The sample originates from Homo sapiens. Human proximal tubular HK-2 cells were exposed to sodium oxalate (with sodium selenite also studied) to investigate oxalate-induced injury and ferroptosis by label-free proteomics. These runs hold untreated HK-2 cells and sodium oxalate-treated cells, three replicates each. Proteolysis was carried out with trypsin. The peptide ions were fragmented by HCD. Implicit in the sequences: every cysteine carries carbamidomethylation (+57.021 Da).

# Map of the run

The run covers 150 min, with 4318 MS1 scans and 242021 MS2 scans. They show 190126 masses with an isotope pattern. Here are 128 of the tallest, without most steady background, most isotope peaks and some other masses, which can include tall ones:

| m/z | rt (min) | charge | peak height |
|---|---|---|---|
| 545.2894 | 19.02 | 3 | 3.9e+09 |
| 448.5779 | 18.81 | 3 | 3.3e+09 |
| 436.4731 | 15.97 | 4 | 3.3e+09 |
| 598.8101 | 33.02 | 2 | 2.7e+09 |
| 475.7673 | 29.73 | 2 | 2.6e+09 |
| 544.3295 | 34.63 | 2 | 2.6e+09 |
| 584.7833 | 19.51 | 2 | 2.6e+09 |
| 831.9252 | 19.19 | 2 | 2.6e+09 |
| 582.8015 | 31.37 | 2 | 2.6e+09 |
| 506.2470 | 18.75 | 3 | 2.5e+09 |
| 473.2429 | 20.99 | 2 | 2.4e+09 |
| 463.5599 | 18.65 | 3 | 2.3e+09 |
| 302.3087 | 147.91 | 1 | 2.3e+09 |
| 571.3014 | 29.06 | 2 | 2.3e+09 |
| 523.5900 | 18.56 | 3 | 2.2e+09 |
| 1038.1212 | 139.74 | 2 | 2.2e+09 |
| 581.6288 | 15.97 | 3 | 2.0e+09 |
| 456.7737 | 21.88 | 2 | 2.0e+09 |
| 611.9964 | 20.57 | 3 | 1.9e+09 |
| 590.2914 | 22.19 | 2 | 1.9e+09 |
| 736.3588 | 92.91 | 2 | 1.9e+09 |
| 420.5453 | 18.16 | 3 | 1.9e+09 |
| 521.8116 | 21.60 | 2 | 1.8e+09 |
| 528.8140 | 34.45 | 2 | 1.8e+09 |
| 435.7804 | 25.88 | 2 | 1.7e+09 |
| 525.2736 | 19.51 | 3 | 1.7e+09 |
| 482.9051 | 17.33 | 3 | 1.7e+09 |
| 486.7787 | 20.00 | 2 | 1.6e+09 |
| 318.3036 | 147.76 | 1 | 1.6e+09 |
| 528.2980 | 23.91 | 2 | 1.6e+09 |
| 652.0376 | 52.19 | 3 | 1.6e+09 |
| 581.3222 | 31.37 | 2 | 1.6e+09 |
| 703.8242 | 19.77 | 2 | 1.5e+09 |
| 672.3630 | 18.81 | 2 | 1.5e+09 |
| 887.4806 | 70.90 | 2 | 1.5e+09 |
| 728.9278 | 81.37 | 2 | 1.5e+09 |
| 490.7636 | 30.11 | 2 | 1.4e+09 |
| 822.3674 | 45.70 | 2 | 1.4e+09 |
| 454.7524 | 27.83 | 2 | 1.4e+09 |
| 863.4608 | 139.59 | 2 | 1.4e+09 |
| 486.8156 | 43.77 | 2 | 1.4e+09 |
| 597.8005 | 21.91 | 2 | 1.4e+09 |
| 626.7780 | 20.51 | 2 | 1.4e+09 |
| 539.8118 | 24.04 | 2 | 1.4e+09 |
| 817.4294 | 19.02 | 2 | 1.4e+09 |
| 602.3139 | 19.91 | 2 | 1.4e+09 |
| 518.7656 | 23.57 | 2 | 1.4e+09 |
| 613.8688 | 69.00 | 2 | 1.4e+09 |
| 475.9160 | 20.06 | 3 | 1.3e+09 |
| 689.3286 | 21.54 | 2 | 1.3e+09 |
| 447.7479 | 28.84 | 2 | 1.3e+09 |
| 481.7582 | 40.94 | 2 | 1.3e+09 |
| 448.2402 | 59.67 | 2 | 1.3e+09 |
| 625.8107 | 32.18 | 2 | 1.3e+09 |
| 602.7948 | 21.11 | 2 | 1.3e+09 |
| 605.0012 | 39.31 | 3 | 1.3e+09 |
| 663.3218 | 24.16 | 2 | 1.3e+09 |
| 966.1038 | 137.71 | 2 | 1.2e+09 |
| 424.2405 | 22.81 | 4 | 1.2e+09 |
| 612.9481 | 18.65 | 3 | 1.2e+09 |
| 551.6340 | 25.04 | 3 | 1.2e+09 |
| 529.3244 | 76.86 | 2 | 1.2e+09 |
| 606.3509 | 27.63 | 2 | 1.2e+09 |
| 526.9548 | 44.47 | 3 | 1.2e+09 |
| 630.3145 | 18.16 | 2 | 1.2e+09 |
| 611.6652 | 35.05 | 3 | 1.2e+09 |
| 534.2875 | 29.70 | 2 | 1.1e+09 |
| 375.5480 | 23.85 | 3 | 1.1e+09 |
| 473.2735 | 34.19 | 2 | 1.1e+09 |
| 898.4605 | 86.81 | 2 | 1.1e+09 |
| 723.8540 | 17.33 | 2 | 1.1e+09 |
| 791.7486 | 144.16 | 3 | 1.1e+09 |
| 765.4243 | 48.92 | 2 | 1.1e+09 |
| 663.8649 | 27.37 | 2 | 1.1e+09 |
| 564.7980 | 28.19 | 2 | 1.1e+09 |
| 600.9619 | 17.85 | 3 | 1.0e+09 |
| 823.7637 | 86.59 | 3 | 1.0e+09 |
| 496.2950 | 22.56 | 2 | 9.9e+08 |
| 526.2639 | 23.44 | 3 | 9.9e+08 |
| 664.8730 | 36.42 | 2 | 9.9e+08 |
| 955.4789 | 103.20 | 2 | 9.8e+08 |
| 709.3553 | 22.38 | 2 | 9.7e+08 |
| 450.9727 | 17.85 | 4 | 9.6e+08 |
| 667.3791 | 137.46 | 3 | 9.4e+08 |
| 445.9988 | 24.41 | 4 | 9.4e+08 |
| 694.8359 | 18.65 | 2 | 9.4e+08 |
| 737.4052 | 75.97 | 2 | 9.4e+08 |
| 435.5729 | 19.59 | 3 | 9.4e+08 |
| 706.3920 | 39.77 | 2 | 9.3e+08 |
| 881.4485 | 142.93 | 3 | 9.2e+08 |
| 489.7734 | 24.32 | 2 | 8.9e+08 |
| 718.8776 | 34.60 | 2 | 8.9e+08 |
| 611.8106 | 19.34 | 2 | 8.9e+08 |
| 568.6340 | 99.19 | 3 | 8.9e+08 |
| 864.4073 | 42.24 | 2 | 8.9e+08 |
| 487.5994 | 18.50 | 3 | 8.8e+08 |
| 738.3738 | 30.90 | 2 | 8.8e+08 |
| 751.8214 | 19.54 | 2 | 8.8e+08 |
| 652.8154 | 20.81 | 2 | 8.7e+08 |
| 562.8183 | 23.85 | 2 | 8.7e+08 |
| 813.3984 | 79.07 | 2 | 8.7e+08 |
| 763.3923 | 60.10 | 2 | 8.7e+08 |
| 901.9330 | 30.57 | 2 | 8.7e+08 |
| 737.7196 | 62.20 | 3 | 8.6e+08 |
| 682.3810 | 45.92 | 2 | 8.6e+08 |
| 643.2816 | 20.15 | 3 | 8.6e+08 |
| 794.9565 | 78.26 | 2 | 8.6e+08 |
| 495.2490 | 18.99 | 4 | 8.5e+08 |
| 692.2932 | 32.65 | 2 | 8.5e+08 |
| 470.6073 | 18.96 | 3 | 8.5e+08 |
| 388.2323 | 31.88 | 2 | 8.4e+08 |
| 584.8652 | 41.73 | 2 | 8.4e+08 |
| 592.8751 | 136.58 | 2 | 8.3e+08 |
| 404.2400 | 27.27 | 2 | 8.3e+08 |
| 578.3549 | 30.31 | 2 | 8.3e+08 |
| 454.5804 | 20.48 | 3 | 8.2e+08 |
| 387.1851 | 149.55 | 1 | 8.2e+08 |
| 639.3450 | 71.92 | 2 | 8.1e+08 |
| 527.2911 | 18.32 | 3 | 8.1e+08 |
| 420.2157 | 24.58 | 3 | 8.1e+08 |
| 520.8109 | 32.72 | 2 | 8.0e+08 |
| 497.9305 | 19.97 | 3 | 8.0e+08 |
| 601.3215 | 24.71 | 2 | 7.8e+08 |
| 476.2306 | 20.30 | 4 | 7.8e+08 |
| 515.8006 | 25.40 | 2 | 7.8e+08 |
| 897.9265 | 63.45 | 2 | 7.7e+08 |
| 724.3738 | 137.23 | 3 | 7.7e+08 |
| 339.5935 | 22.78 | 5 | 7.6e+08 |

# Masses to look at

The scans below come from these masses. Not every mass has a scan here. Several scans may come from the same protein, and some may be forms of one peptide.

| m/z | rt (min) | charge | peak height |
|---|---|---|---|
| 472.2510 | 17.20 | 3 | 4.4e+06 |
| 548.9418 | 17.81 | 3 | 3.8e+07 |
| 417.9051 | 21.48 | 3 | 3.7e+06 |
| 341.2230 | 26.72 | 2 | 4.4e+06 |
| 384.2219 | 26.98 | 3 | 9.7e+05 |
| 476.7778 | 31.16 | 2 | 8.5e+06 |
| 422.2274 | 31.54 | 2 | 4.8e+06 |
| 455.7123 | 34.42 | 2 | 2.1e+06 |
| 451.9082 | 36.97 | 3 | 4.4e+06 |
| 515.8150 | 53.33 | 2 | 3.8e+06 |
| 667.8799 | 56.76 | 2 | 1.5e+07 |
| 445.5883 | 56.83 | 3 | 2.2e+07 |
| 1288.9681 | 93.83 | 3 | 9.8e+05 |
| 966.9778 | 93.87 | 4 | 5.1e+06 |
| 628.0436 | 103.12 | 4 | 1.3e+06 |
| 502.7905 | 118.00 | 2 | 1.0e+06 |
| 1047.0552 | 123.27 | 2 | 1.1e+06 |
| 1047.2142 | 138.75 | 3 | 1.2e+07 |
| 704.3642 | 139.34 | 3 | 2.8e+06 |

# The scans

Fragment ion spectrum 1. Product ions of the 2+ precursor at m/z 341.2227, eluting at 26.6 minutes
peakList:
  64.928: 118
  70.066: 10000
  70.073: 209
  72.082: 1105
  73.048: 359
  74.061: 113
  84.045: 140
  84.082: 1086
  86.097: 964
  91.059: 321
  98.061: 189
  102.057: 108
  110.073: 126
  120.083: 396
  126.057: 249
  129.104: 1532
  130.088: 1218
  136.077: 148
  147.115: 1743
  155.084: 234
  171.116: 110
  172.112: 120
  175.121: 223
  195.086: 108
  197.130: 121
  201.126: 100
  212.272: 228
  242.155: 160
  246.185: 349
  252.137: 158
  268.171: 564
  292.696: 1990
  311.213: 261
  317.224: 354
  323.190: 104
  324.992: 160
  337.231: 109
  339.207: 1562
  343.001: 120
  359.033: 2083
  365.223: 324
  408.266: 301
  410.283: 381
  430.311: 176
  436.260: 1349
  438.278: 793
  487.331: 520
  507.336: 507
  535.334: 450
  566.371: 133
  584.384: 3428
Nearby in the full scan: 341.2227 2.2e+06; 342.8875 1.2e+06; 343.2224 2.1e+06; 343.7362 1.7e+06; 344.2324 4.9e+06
Annotated peaks: 147.115 = y1; 246.185 = y2; 317.224 = y3; 430.311 = y4; 487.331 = y5; 584.384 = y6; 292.696 = y6^2; 252.137 = b3; 365.223 = b4; 436.260 = b5; 535.334 = b6; 129.104 = y1-18; 130.088 = y1-17; 337.231 = a4; 408.266 = a5; 507.336 = a6; 155.084 = int. PG; 171.116 = int. GL; 242.155 = int. GLA; 268.171 = int. PGL; 339.207 = int. PGLA; 438.278 = int. PGLAV; 70.066 = immonium P; 72.082 = immonium V; 84.082 = immonium K-17; 86.097 = immonium L/I
Putative IDs:
* PPGLAVK (prob. 99%)
Source protein: Large ribosomal subunit protein eL38 (RPL38, P63173)

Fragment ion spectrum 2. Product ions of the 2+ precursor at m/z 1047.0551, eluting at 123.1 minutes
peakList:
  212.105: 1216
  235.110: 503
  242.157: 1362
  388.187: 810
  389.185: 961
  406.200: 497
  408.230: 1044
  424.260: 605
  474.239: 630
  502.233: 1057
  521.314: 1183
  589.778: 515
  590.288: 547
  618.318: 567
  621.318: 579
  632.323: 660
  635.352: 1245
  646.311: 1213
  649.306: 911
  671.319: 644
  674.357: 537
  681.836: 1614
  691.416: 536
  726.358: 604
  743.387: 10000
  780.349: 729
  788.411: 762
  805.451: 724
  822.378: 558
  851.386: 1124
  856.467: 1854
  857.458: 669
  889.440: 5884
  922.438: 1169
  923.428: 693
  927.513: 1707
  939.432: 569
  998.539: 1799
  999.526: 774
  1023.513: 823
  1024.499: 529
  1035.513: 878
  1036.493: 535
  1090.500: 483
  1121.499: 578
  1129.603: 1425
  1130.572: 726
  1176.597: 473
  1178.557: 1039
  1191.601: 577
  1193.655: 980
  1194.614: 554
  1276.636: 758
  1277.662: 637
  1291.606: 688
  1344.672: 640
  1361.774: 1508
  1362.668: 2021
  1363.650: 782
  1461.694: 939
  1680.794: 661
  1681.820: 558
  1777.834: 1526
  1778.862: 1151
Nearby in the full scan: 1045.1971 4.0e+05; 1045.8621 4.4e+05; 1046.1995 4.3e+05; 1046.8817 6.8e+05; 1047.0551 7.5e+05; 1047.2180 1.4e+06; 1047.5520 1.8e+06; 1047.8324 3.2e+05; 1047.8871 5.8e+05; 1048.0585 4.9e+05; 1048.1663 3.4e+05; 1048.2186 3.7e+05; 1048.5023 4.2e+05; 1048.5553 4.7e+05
Annotated peaks: 406.200 = y4; 235.110 = b2; 822.378 = b8; 1121.499 = b12; 1291.606 = b14; 1362.668 = b15; 1461.694 = b16; 388.187 = y4-18
Putative IDs:
* YAVGSACIGGGQGIAVIIQSTA (prob. 90%)
Source protein: 3-ketoacyl-CoA thiolase, mitochondrial (ACAA2, P42765)

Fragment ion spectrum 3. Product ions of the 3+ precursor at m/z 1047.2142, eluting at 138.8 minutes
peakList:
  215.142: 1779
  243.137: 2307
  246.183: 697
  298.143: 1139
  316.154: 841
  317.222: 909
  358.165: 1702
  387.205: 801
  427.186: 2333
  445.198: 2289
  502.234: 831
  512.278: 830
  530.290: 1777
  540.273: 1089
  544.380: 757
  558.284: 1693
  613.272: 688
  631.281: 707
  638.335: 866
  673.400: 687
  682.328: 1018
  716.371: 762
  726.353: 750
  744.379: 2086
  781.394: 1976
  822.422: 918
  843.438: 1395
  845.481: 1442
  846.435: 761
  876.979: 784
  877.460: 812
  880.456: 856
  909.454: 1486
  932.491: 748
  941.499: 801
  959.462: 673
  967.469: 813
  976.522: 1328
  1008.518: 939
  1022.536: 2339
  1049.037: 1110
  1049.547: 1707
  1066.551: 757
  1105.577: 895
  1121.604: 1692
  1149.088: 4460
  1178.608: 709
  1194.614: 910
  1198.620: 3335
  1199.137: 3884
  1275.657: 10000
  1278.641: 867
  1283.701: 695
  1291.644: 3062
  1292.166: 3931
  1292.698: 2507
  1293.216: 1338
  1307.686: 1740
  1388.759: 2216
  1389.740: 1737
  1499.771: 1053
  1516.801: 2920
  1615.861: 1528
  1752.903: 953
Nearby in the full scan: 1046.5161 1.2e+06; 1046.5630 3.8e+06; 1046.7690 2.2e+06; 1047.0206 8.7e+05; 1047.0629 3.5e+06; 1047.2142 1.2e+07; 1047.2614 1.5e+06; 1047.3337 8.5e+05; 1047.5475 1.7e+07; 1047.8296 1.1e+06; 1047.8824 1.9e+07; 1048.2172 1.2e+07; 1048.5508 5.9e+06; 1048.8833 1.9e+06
Annotated peaks: 246.183 = y2; 317.222 = y3; 673.400 = y6; 845.481 = y8; 976.522 = y9; 1178.608 = y11; 1275.657 = y12; 638.335 = y12^2; 1388.759 = y13; 1516.801 = y14; 1615.861 = y15; 1752.903 = y16; 876.979 = y16^2; 1049.037 = y19^2; 1105.577 = y20^2; 1149.088 = y21^2; 1198.620 = y22^2; 243.137 = b2; 358.165 = b3; 445.198 = b4; 558.284 = b5; 843.438 = b7; 1499.771 = y14-17; 932.491 = y17-17^2; 427.186 = b4-18; 540.273 = b5-18; 726.353 = b6-18; 215.142 = a2; 530.290 = a5; 298.143 = int. DSL-18; 316.154 = int. DSL; 387.205 = int. SLW; 502.234 = int. DSLW; 1049.547 = y19^2+i
Putative IDs:
* LEDSLWVSLTDQHVQLPMAMTAENLAVK (prob. 99%)
Source protein: 3-ketoacyl-CoA thiolase, mitochondrial (ACAA2, P42765)

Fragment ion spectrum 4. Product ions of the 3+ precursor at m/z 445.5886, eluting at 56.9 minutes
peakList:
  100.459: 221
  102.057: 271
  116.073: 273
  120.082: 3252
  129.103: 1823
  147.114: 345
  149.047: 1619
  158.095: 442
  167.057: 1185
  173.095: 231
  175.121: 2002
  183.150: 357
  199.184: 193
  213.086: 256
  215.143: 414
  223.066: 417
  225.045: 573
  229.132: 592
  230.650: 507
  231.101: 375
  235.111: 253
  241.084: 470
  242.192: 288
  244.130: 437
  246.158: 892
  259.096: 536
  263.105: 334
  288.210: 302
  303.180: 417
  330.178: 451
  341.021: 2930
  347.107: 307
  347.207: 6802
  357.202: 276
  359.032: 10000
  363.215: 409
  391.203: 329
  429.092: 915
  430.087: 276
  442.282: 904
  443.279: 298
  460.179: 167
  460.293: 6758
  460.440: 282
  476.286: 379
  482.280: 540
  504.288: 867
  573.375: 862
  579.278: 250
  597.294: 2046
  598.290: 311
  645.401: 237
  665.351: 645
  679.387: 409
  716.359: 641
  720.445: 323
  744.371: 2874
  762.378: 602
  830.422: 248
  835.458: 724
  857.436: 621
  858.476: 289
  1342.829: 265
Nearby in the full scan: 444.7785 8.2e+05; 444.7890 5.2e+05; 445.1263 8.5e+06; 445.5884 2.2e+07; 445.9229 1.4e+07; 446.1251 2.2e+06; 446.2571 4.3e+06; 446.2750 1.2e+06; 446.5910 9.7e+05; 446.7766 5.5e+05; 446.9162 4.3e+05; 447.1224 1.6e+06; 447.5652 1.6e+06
Annotated peaks: 175.121 = y1; 246.158 = y2; 347.207 = y3; 460.293 = y4; 230.650 = y4^2; 573.375 = y5; 720.445 = y6; 835.458 = y7; 482.280 = y8^2; 259.096 = b2; 762.378 = b6; 158.095 = y1-17; 229.132 = y2-17; 330.178 = y3-17; 442.282 = y4-18; 241.084 = b2-18; 597.294 = b5-18; 744.371 = b6-18; 857.436 = b7-18; 102.057 = a1; 231.101 = a2; 173.095 = int. TA; 215.143 = int. LT; 235.111 = int. DF-28; 244.130 = int. KD; 263.105 = int. DF; 391.203 = int. KDF; 504.288 = int. IKDF; 120.082 = immonium F
Putative IDs:
* EEIKDFLLTAR (prob. 99%)
Source protein: Large ribosomal subunit protein eL38 (RPL38, P63173)

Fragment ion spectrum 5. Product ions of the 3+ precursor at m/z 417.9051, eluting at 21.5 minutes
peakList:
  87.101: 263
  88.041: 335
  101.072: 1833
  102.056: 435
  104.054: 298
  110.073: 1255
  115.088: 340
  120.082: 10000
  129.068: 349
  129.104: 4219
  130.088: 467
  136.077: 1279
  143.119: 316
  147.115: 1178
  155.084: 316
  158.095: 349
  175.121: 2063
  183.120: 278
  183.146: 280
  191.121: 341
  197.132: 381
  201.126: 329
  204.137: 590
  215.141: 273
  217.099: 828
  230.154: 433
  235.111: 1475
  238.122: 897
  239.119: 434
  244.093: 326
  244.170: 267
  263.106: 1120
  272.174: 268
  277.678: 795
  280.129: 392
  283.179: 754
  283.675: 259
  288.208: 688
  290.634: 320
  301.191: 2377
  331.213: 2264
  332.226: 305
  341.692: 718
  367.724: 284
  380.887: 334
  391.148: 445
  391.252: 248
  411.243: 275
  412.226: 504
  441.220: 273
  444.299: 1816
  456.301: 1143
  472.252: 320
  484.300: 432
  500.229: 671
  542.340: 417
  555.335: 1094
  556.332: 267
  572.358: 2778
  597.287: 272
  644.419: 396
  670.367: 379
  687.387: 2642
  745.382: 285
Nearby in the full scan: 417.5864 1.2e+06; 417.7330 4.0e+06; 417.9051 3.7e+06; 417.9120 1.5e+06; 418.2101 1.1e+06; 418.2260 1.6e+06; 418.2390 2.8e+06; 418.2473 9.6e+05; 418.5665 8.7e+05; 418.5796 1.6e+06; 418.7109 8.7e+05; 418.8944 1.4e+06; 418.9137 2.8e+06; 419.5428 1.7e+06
Annotated peaks: 147.115 = y1; 204.137 = y2; 301.191 = y3; 542.340 = y5; 500.229 = b4; 597.287 = b5; 129.104 = y1-18; 130.088 = y1-17; 283.179 = y3-18; 411.243 = y4-18; 290.634 = b5-17^2; 101.072 = immonium Q; 110.073 = immonium H; 120.082 = immonium F
Putative IDs:
* FTHNPLLQPGK (prob. 95%)
Source protein: Mitochondrial inner membrane protein OXA1L (OXA1L, Q15070)

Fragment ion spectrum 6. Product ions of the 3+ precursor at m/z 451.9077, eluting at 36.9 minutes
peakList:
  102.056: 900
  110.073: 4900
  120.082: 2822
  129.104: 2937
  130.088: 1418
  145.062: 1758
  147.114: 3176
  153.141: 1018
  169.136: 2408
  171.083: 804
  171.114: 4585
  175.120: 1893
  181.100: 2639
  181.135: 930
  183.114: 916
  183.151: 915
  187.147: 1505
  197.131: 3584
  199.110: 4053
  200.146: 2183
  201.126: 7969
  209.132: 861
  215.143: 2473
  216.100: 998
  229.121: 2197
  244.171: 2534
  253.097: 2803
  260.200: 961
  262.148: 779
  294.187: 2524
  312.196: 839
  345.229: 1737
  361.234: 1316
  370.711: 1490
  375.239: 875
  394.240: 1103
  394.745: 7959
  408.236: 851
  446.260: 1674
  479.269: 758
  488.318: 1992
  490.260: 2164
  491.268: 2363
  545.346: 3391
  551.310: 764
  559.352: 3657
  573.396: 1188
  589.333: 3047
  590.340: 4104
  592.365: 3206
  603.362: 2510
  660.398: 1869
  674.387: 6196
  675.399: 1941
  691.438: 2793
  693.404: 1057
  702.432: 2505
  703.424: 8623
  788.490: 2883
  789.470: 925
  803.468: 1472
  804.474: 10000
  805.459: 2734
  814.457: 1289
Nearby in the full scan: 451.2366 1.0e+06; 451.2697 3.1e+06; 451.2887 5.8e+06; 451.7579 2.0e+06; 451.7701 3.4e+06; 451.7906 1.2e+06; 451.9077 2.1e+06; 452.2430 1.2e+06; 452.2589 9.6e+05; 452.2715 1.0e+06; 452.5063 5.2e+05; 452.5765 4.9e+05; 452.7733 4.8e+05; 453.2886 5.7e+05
Annotated peaks: 175.120 = y1; 375.239 = y3; 488.318 = y4; 603.362 = y5; 370.711 = y6^2; 551.310 = y9^2; 253.097 = b2; 110.073 = immonium H; 120.082 = immonium F
Putative IDs:
* DHTIFHDISLR (prob. 45%)
Source protein: Small ribosomal subunit protein uS5m (MRPS5, P82675), if the peptide is right

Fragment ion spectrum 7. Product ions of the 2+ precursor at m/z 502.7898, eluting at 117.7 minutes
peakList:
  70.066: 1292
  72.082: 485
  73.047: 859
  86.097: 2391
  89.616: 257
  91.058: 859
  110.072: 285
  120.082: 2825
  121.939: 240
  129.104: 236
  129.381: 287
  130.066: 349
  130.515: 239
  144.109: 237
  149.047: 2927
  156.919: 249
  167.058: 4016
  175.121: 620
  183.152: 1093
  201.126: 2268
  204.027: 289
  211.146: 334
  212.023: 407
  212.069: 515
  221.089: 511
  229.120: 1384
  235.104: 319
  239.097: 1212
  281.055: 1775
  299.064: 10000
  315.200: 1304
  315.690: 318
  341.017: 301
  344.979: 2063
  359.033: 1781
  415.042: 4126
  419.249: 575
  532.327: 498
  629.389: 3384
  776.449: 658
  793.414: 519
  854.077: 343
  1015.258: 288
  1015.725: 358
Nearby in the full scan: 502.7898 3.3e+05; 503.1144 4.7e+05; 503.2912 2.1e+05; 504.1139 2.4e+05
Annotated peaks: 175.121 = y1; 419.249 = y3; 532.327 = y4; 629.389 = y5; 315.200 = y5^2; 776.449 = y6; 229.120 = b2; 201.126 = a2; 70.066 = immonium P; 86.097 = immonium L/I; 120.082 = immonium F
Putative IDs:
* DLFPILMR (prob. 99%)
Source protein: Small subunit processome component 20 homolog (UTP20, O75691)

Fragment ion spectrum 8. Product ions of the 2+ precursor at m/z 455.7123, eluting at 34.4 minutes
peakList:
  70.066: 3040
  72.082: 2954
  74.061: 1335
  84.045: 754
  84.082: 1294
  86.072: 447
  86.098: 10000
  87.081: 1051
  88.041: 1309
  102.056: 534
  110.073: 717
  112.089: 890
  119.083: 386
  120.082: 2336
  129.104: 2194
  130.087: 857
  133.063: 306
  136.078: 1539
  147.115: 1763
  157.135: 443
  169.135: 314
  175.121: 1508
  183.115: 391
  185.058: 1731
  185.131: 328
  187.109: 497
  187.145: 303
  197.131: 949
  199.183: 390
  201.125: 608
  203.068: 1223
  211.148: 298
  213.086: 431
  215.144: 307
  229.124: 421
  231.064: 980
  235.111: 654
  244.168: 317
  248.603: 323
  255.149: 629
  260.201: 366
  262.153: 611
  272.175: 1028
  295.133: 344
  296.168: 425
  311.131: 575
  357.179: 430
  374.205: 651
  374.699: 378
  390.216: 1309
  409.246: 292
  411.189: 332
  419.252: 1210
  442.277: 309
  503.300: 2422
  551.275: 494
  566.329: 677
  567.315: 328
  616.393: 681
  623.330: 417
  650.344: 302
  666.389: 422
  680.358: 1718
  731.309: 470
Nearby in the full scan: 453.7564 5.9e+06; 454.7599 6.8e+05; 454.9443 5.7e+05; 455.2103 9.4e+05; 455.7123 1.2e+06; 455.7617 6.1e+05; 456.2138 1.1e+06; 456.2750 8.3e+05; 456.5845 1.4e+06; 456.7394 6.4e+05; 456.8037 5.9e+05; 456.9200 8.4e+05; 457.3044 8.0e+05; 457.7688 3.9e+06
Annotated peaks: 175.121 = y1; 272.175 = y2; 680.358 = y6; 231.064 = b2; 255.149 = y2-17; 88.041 = a1; 203.068 = a2; 70.066 = immonium P; 112.089 = immonium R-17; 120.082 = immonium F
Putative IDs:
* DDGGFFPR (prob. 75%)
Source protein: Transmembrane 9 superfamily member 1 (TM9SF1, O15321), if the peptide is right

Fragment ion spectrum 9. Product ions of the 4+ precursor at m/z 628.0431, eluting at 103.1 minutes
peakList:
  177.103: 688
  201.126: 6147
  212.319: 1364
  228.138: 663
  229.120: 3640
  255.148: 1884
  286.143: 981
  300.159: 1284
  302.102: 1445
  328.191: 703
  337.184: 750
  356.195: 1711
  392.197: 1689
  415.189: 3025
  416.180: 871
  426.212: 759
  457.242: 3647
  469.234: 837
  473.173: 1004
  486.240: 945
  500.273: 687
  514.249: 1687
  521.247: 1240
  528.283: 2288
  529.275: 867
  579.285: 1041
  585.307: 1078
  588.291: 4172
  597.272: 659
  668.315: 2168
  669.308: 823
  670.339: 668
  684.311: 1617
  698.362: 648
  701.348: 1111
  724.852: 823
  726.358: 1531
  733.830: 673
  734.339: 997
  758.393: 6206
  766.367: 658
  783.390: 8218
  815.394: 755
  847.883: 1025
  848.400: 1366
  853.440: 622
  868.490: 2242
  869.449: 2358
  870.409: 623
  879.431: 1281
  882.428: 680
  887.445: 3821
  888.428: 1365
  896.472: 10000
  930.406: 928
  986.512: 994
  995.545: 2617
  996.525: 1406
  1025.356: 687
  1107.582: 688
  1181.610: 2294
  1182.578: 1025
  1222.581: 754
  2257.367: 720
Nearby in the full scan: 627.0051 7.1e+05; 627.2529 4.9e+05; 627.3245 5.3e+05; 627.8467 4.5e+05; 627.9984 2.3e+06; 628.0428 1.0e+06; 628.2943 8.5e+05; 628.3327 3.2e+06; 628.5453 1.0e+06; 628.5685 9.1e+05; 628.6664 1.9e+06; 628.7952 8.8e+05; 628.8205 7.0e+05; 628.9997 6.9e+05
Annotated peaks: 392.197 = y3; 521.247 = y4; 668.315 = y5; 815.394 = y6; 930.406 = y7; 229.120 = b2; 328.191 = b3; 1107.582 = b9; 1222.581 = b10; 724.852 = b12^2; 847.883 = b14^2; 201.126 = a2
Putative IDs:
* DLVQLTHYHDPEMDFFENMK (prob. 90%)
Source protein: Small subunit processome component 20 homolog (UTP20, O75691)

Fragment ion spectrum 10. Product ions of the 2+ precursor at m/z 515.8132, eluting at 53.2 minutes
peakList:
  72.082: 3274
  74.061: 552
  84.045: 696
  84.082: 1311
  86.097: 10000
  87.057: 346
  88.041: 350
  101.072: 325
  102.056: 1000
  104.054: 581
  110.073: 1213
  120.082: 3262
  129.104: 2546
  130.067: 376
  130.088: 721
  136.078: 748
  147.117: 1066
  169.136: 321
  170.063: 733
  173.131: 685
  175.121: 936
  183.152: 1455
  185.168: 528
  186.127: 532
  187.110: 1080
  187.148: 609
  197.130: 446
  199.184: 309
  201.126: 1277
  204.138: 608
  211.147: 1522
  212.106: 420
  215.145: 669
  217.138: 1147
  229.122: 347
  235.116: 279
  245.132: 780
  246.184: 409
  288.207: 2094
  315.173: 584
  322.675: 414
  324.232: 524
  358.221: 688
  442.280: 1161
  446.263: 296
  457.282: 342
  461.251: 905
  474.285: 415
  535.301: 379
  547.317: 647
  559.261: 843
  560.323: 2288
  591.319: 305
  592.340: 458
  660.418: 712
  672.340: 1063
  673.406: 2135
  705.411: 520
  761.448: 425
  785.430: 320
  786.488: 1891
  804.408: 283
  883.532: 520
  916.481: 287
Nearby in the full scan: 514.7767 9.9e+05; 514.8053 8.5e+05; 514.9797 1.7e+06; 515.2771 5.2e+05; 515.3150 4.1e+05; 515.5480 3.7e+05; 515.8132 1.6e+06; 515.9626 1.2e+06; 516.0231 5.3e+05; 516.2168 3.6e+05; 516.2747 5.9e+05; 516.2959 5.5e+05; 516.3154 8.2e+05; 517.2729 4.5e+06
Annotated peaks: 175.121 = y1; 461.251 = y4; 560.323 = y5; 673.406 = y6; 786.488 = y7; 245.132 = b2; 358.221 = b3; 217.138 = a2; 72.082 = immonium V; 84.045 = immonium Q-17; 86.097 = immonium L/I; 101.072 = immonium Q; 120.082 = immonium F
Putative IDs:
* PFLLVASQR (prob. 65%)
* FPLIVTGQR (prob. 20%)
More than one peptide fits the precursor and some of the fragments.

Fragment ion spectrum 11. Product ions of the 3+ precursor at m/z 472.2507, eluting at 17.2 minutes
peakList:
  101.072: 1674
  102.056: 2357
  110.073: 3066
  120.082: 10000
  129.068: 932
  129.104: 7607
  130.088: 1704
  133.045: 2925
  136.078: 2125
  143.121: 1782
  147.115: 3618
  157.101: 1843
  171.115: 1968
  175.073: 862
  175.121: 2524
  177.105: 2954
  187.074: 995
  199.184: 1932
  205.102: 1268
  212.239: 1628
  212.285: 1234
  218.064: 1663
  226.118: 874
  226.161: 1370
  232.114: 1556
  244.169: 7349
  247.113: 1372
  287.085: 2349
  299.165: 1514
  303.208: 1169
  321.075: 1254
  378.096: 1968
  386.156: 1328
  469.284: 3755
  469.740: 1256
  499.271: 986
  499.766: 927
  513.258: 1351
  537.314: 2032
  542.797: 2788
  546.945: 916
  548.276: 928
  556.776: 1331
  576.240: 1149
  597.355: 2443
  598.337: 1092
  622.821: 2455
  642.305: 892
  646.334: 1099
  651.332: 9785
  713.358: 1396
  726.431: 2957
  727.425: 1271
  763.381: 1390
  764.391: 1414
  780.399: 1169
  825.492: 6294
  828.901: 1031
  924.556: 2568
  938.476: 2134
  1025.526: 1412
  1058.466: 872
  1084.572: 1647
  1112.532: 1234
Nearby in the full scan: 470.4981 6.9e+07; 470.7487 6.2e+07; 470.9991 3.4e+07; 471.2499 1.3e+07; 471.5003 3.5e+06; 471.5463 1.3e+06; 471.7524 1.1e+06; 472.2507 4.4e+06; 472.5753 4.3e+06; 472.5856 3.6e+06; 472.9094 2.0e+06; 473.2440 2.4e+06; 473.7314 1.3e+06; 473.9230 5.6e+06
Annotated peaks: 147.115 = y1; 244.169 = y2; 469.284 = y4; 726.431 = y6; 825.492 = y7; 924.556 = y8; 542.797 = y9^2; 622.821 = y10^2; 651.332 = y11^2; 171.115 = b2; 129.104 = y1-18; 130.088 = y1-17; 513.258 = b9-18^2; 143.121 = a2; 378.096 = int. GCC; 101.072 = immonium Q; 102.056 = immonium E; 133.045 = immonium C(cam)
Putative IDs:
* LGCCVVEKPQPK (prob. 99%)
Source protein: CDC42 small effector protein 1 (CDC42SE1, Q9NRR8)

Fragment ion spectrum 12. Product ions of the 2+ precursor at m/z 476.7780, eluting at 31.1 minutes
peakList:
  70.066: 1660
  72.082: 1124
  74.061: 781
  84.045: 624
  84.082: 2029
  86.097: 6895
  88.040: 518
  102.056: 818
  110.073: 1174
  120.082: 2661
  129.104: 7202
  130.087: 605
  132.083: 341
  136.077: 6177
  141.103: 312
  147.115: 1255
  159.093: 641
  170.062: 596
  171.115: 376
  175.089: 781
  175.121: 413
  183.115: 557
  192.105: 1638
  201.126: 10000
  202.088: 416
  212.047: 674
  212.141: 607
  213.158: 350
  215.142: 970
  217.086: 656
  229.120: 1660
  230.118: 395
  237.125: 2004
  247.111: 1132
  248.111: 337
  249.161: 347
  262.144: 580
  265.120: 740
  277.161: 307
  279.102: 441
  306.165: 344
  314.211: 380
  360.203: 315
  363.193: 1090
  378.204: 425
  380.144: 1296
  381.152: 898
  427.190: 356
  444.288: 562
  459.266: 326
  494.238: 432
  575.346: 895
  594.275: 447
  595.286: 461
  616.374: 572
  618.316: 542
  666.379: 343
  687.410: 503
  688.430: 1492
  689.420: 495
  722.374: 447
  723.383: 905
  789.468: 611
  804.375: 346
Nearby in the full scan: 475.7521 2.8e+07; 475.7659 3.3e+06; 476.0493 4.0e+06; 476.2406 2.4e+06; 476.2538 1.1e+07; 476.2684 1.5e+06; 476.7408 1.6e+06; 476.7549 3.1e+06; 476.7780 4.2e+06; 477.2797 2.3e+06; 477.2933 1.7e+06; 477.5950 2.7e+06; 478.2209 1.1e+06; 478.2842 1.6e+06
Annotated peaks: 147.115 = y1; 262.144 = y2; 363.193 = y3; 575.346 = y5; 688.430 = y6; 789.468 = y7; 265.120 = b2; 378.204 = b3; 129.104 = y1-18; 130.087 = y1-17; 247.111 = b2-18; 459.266 = b4-18; 237.125 = a2; 314.211 = int. TLV; 72.082 = immonium V; 74.061 = immonium T; 84.082 = immonium K-17; 86.097 = immonium L/I; 88.040 = immonium D; 136.077 = immonium Y
Putative IDs:
* YTLVITDK (prob. 99%)
Source protein: Large ribosomal subunit protein eL38 (RPL38, P63173)

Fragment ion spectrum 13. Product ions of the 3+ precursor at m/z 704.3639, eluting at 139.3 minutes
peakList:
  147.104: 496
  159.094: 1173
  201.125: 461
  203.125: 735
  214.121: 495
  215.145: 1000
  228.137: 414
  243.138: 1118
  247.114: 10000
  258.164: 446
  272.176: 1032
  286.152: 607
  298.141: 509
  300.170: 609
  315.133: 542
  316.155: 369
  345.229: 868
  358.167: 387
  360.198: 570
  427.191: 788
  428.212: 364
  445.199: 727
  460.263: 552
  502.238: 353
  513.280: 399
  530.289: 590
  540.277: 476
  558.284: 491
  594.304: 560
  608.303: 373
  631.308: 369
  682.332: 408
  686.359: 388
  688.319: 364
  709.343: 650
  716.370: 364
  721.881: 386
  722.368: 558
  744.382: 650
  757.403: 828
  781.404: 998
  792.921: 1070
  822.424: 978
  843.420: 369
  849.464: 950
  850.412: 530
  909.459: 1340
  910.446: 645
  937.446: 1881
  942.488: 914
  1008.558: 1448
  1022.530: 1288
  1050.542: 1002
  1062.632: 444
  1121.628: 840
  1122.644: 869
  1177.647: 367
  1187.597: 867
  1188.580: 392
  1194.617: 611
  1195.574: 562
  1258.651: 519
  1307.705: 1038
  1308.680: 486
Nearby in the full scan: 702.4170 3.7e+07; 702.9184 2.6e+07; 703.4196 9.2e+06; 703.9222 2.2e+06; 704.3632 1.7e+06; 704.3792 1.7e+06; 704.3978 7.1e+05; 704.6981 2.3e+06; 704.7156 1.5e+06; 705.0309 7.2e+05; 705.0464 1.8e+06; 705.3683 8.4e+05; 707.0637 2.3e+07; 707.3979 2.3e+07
Against scan 3, this peptide measures about 1028.55 Da lighter. The peaks in common include scan 3's b2, b3, b4, b5 and b7. Moved by the same mass: that scan's y12 to 247.114 (y2 here), y13 to 360.198 (y3 here).
Annotated peaks: 247.114 = y2; 360.198 = y3; 243.138 = b2; 358.167 = b3; 445.199 = b4; 558.284 = b5; 843.420 = b7; 427.191 = b4-18; 540.277 = b5-18; 215.145 = a2; 530.289 = a5; 298.141 = int. DSL-18; 316.155 = int. DSL; 502.238 = int. DSLW; 159.094 = immonium W
Putative IDs:
* LEDSLWVSLTDQHVQLPM (prob. 90%)
Source protein: 3-ketoacyl-CoA thiolase, mitochondrial (ACAA2, P42765)

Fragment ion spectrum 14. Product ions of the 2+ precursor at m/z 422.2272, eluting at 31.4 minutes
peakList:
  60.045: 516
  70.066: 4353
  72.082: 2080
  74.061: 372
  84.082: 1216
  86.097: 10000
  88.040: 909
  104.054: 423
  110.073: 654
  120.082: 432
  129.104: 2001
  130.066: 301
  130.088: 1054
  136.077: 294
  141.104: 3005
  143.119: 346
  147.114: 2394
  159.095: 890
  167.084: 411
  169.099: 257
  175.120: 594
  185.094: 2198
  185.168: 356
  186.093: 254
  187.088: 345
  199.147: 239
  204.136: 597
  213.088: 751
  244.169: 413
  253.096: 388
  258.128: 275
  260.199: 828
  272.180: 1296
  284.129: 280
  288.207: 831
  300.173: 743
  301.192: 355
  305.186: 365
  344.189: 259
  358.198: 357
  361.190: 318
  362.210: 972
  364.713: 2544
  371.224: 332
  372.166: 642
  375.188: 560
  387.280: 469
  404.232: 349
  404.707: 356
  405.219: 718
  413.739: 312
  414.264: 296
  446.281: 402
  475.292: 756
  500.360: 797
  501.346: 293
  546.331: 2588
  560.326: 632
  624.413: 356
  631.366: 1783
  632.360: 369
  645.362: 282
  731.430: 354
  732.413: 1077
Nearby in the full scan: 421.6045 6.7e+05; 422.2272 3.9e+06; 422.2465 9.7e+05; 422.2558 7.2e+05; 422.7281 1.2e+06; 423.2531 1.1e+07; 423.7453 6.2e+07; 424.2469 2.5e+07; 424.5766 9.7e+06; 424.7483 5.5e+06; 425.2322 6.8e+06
Annotated peaks: 147.114 = y1; 260.199 = y2; 446.281 = y3; 560.326 = y4; 631.366 = y5; 364.713 = y6^2; 213.088 = b2; 284.129 = b3; 129.104 = y1-18; 130.088 = y1-17; 88.040 = a1; 185.094 = a2; 141.104 = int. PA-28; 169.099 = int. PA; 272.180 = int. WL-28; 300.173 = int. WL; 70.066 = immonium P; 84.082 = immonium K-17; 86.097 = immonium L/I; 159.095 = immonium W
Putative IDs:
* DPANWLK (prob. 99%)
Source protein: Cadherin-2 (CDH2, P19022)

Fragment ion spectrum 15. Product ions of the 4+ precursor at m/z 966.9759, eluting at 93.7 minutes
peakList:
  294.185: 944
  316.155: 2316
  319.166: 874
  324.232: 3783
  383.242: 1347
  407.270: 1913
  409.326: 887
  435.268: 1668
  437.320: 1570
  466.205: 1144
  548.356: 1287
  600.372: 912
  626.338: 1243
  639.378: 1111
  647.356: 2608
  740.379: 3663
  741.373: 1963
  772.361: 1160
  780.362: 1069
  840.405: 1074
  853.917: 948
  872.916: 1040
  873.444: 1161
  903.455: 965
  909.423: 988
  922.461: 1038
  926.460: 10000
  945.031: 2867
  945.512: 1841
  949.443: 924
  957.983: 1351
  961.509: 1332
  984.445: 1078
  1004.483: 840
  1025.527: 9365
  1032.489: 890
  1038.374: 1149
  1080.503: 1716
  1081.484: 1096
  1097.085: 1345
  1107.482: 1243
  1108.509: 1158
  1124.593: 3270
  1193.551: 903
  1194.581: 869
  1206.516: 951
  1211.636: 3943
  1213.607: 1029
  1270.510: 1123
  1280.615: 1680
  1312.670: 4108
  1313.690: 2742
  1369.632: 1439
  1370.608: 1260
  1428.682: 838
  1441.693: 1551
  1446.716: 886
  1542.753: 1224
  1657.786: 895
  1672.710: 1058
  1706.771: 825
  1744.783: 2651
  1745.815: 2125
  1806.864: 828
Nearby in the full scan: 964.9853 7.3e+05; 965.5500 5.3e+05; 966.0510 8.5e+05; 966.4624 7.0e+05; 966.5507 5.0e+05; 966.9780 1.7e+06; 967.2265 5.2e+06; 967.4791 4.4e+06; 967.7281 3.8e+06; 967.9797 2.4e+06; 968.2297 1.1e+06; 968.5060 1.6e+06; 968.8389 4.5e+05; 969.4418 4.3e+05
Annotated peaks: 383.242 = y3; 626.338 = y5; 740.379 = y6; 926.460 = y7; 1025.527 = y8; 1124.593 = y9; 1211.636 = y10; 1312.670 = y11; 1441.693 = y12; 1542.753 = y13; 1657.786 = y14; 1744.783 = y15; 872.916 = y15^2; 922.461 = y16^2; 1032.489 = y18^2; 316.155 = b3; 639.378 = b6; 909.423 = y7-17; 1194.581 = y10-17; 1081.484 = y19-17^2; 324.232 = int. PLL
Putative IDs:
* SVEPLLIYPTHYTGDDGYVSDTETSVVWNNEHVK (prob. 90%)
Source protein: Procollagen galactosyltransferase 1 (COLGALT1, Q8NBJ5)

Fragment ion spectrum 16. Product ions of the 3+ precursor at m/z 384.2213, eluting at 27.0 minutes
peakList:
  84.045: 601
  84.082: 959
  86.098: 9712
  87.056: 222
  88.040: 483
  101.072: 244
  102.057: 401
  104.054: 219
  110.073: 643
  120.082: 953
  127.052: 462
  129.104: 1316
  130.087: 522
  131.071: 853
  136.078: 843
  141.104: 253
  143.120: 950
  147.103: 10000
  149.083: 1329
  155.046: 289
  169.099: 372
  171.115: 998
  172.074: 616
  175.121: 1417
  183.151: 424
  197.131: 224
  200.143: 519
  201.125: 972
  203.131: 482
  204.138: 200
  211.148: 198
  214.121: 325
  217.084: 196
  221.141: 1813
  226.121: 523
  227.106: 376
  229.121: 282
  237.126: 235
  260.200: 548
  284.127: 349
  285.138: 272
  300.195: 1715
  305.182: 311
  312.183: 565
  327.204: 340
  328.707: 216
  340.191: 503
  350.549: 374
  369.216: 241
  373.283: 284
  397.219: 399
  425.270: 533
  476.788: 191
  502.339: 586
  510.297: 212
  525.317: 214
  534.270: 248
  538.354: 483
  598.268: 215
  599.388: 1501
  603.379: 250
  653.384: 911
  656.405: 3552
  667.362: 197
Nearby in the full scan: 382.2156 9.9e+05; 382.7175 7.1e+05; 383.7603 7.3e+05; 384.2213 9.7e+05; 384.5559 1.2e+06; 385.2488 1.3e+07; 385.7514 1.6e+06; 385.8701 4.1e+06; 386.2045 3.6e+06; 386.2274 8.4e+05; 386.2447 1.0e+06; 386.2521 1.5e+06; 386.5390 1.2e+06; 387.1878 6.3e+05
Annotated peaks: 175.121 = y1; 312.183 = y2; 425.270 = y3; 538.354 = y4; 653.384 = y5; 172.074 = b2; 155.046 = b2-17; 86.098 = immonium L/I; 87.056 = immonium N; 88.040 = immonium D; 110.073 = immonium H
Putative IDs:
* GNVNIDIIHR (prob. 85%)
Source protein: Small subunit processome component 20 homolog (UTP20, O75691)

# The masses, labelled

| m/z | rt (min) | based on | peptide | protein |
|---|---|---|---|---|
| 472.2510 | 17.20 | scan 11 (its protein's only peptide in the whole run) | LGCCVVEKPQPK | CDC42SE1 (rests on one peptide) |
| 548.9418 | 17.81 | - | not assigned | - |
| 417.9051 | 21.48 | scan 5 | FTHNPLLQPGK | OXA1L |
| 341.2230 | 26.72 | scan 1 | PPGLAVK | RPL38 |
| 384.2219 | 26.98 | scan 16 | GNVNIDIIHR | UTP20 |
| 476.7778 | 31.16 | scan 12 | YTLVITDK | RPL38 |
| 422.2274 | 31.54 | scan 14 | DPANWLK | CDH2 |
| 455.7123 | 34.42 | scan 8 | DDGGFFPR (uncertain) | TM9SF1, if the peptide is right |
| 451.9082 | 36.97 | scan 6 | DHTIFHDISLR (only a guess) | MRPS5, if the peptide is right |
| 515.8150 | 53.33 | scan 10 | PFLLVASQR (uncertain) | - |
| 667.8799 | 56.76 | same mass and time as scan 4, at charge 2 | EEIKDFLLTAR | RPL38 |
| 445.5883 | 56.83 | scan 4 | EEIKDFLLTAR | RPL38 |
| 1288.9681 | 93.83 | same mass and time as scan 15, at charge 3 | SVEPLLIYPTHYTGDDGYVSDTETSVVWNNEHVK | COLGALT1 |
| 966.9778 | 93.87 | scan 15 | SVEPLLIYPTHYTGDDGYVSDTETSVVWNNEHVK | COLGALT1 |
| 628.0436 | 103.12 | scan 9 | DLVQLTHYHDPEMDFFENMK | UTP20 |
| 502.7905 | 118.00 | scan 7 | DLFPILMR | UTP20 |
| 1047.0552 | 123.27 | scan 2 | YAVGSACIGGGQGIAVIIQSTA | ACAA2 |
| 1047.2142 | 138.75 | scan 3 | LEDSLWVSLTDQHVQLPMAMTAENLAVK | ACAA2 |
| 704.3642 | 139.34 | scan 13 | LEDSLWVSLTDQHVQLPM | ACAA2 |

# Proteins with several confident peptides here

- Scans 1, 4 and 12: 3 peptides of Large ribosomal subunit protein eL38 (RPL38, P63173). These scans cover residues 6-16, 43-50 and 61-67 of its 70 residues.
- Scans 2, 3 and 13: 3 peptides of 3-ketoacyl-CoA thiolase, mitochondrial (ACAA2, P42765). These scans cover residues 144-171 and 376-397 of its 397 residues.
- Scans 7, 9 and 16: 3 peptides of Small subunit processome component 20 homolog (UTP20, O75691). These scans cover residues 24-33, 1007-1014 and 1560-1579 of its 2785 residues.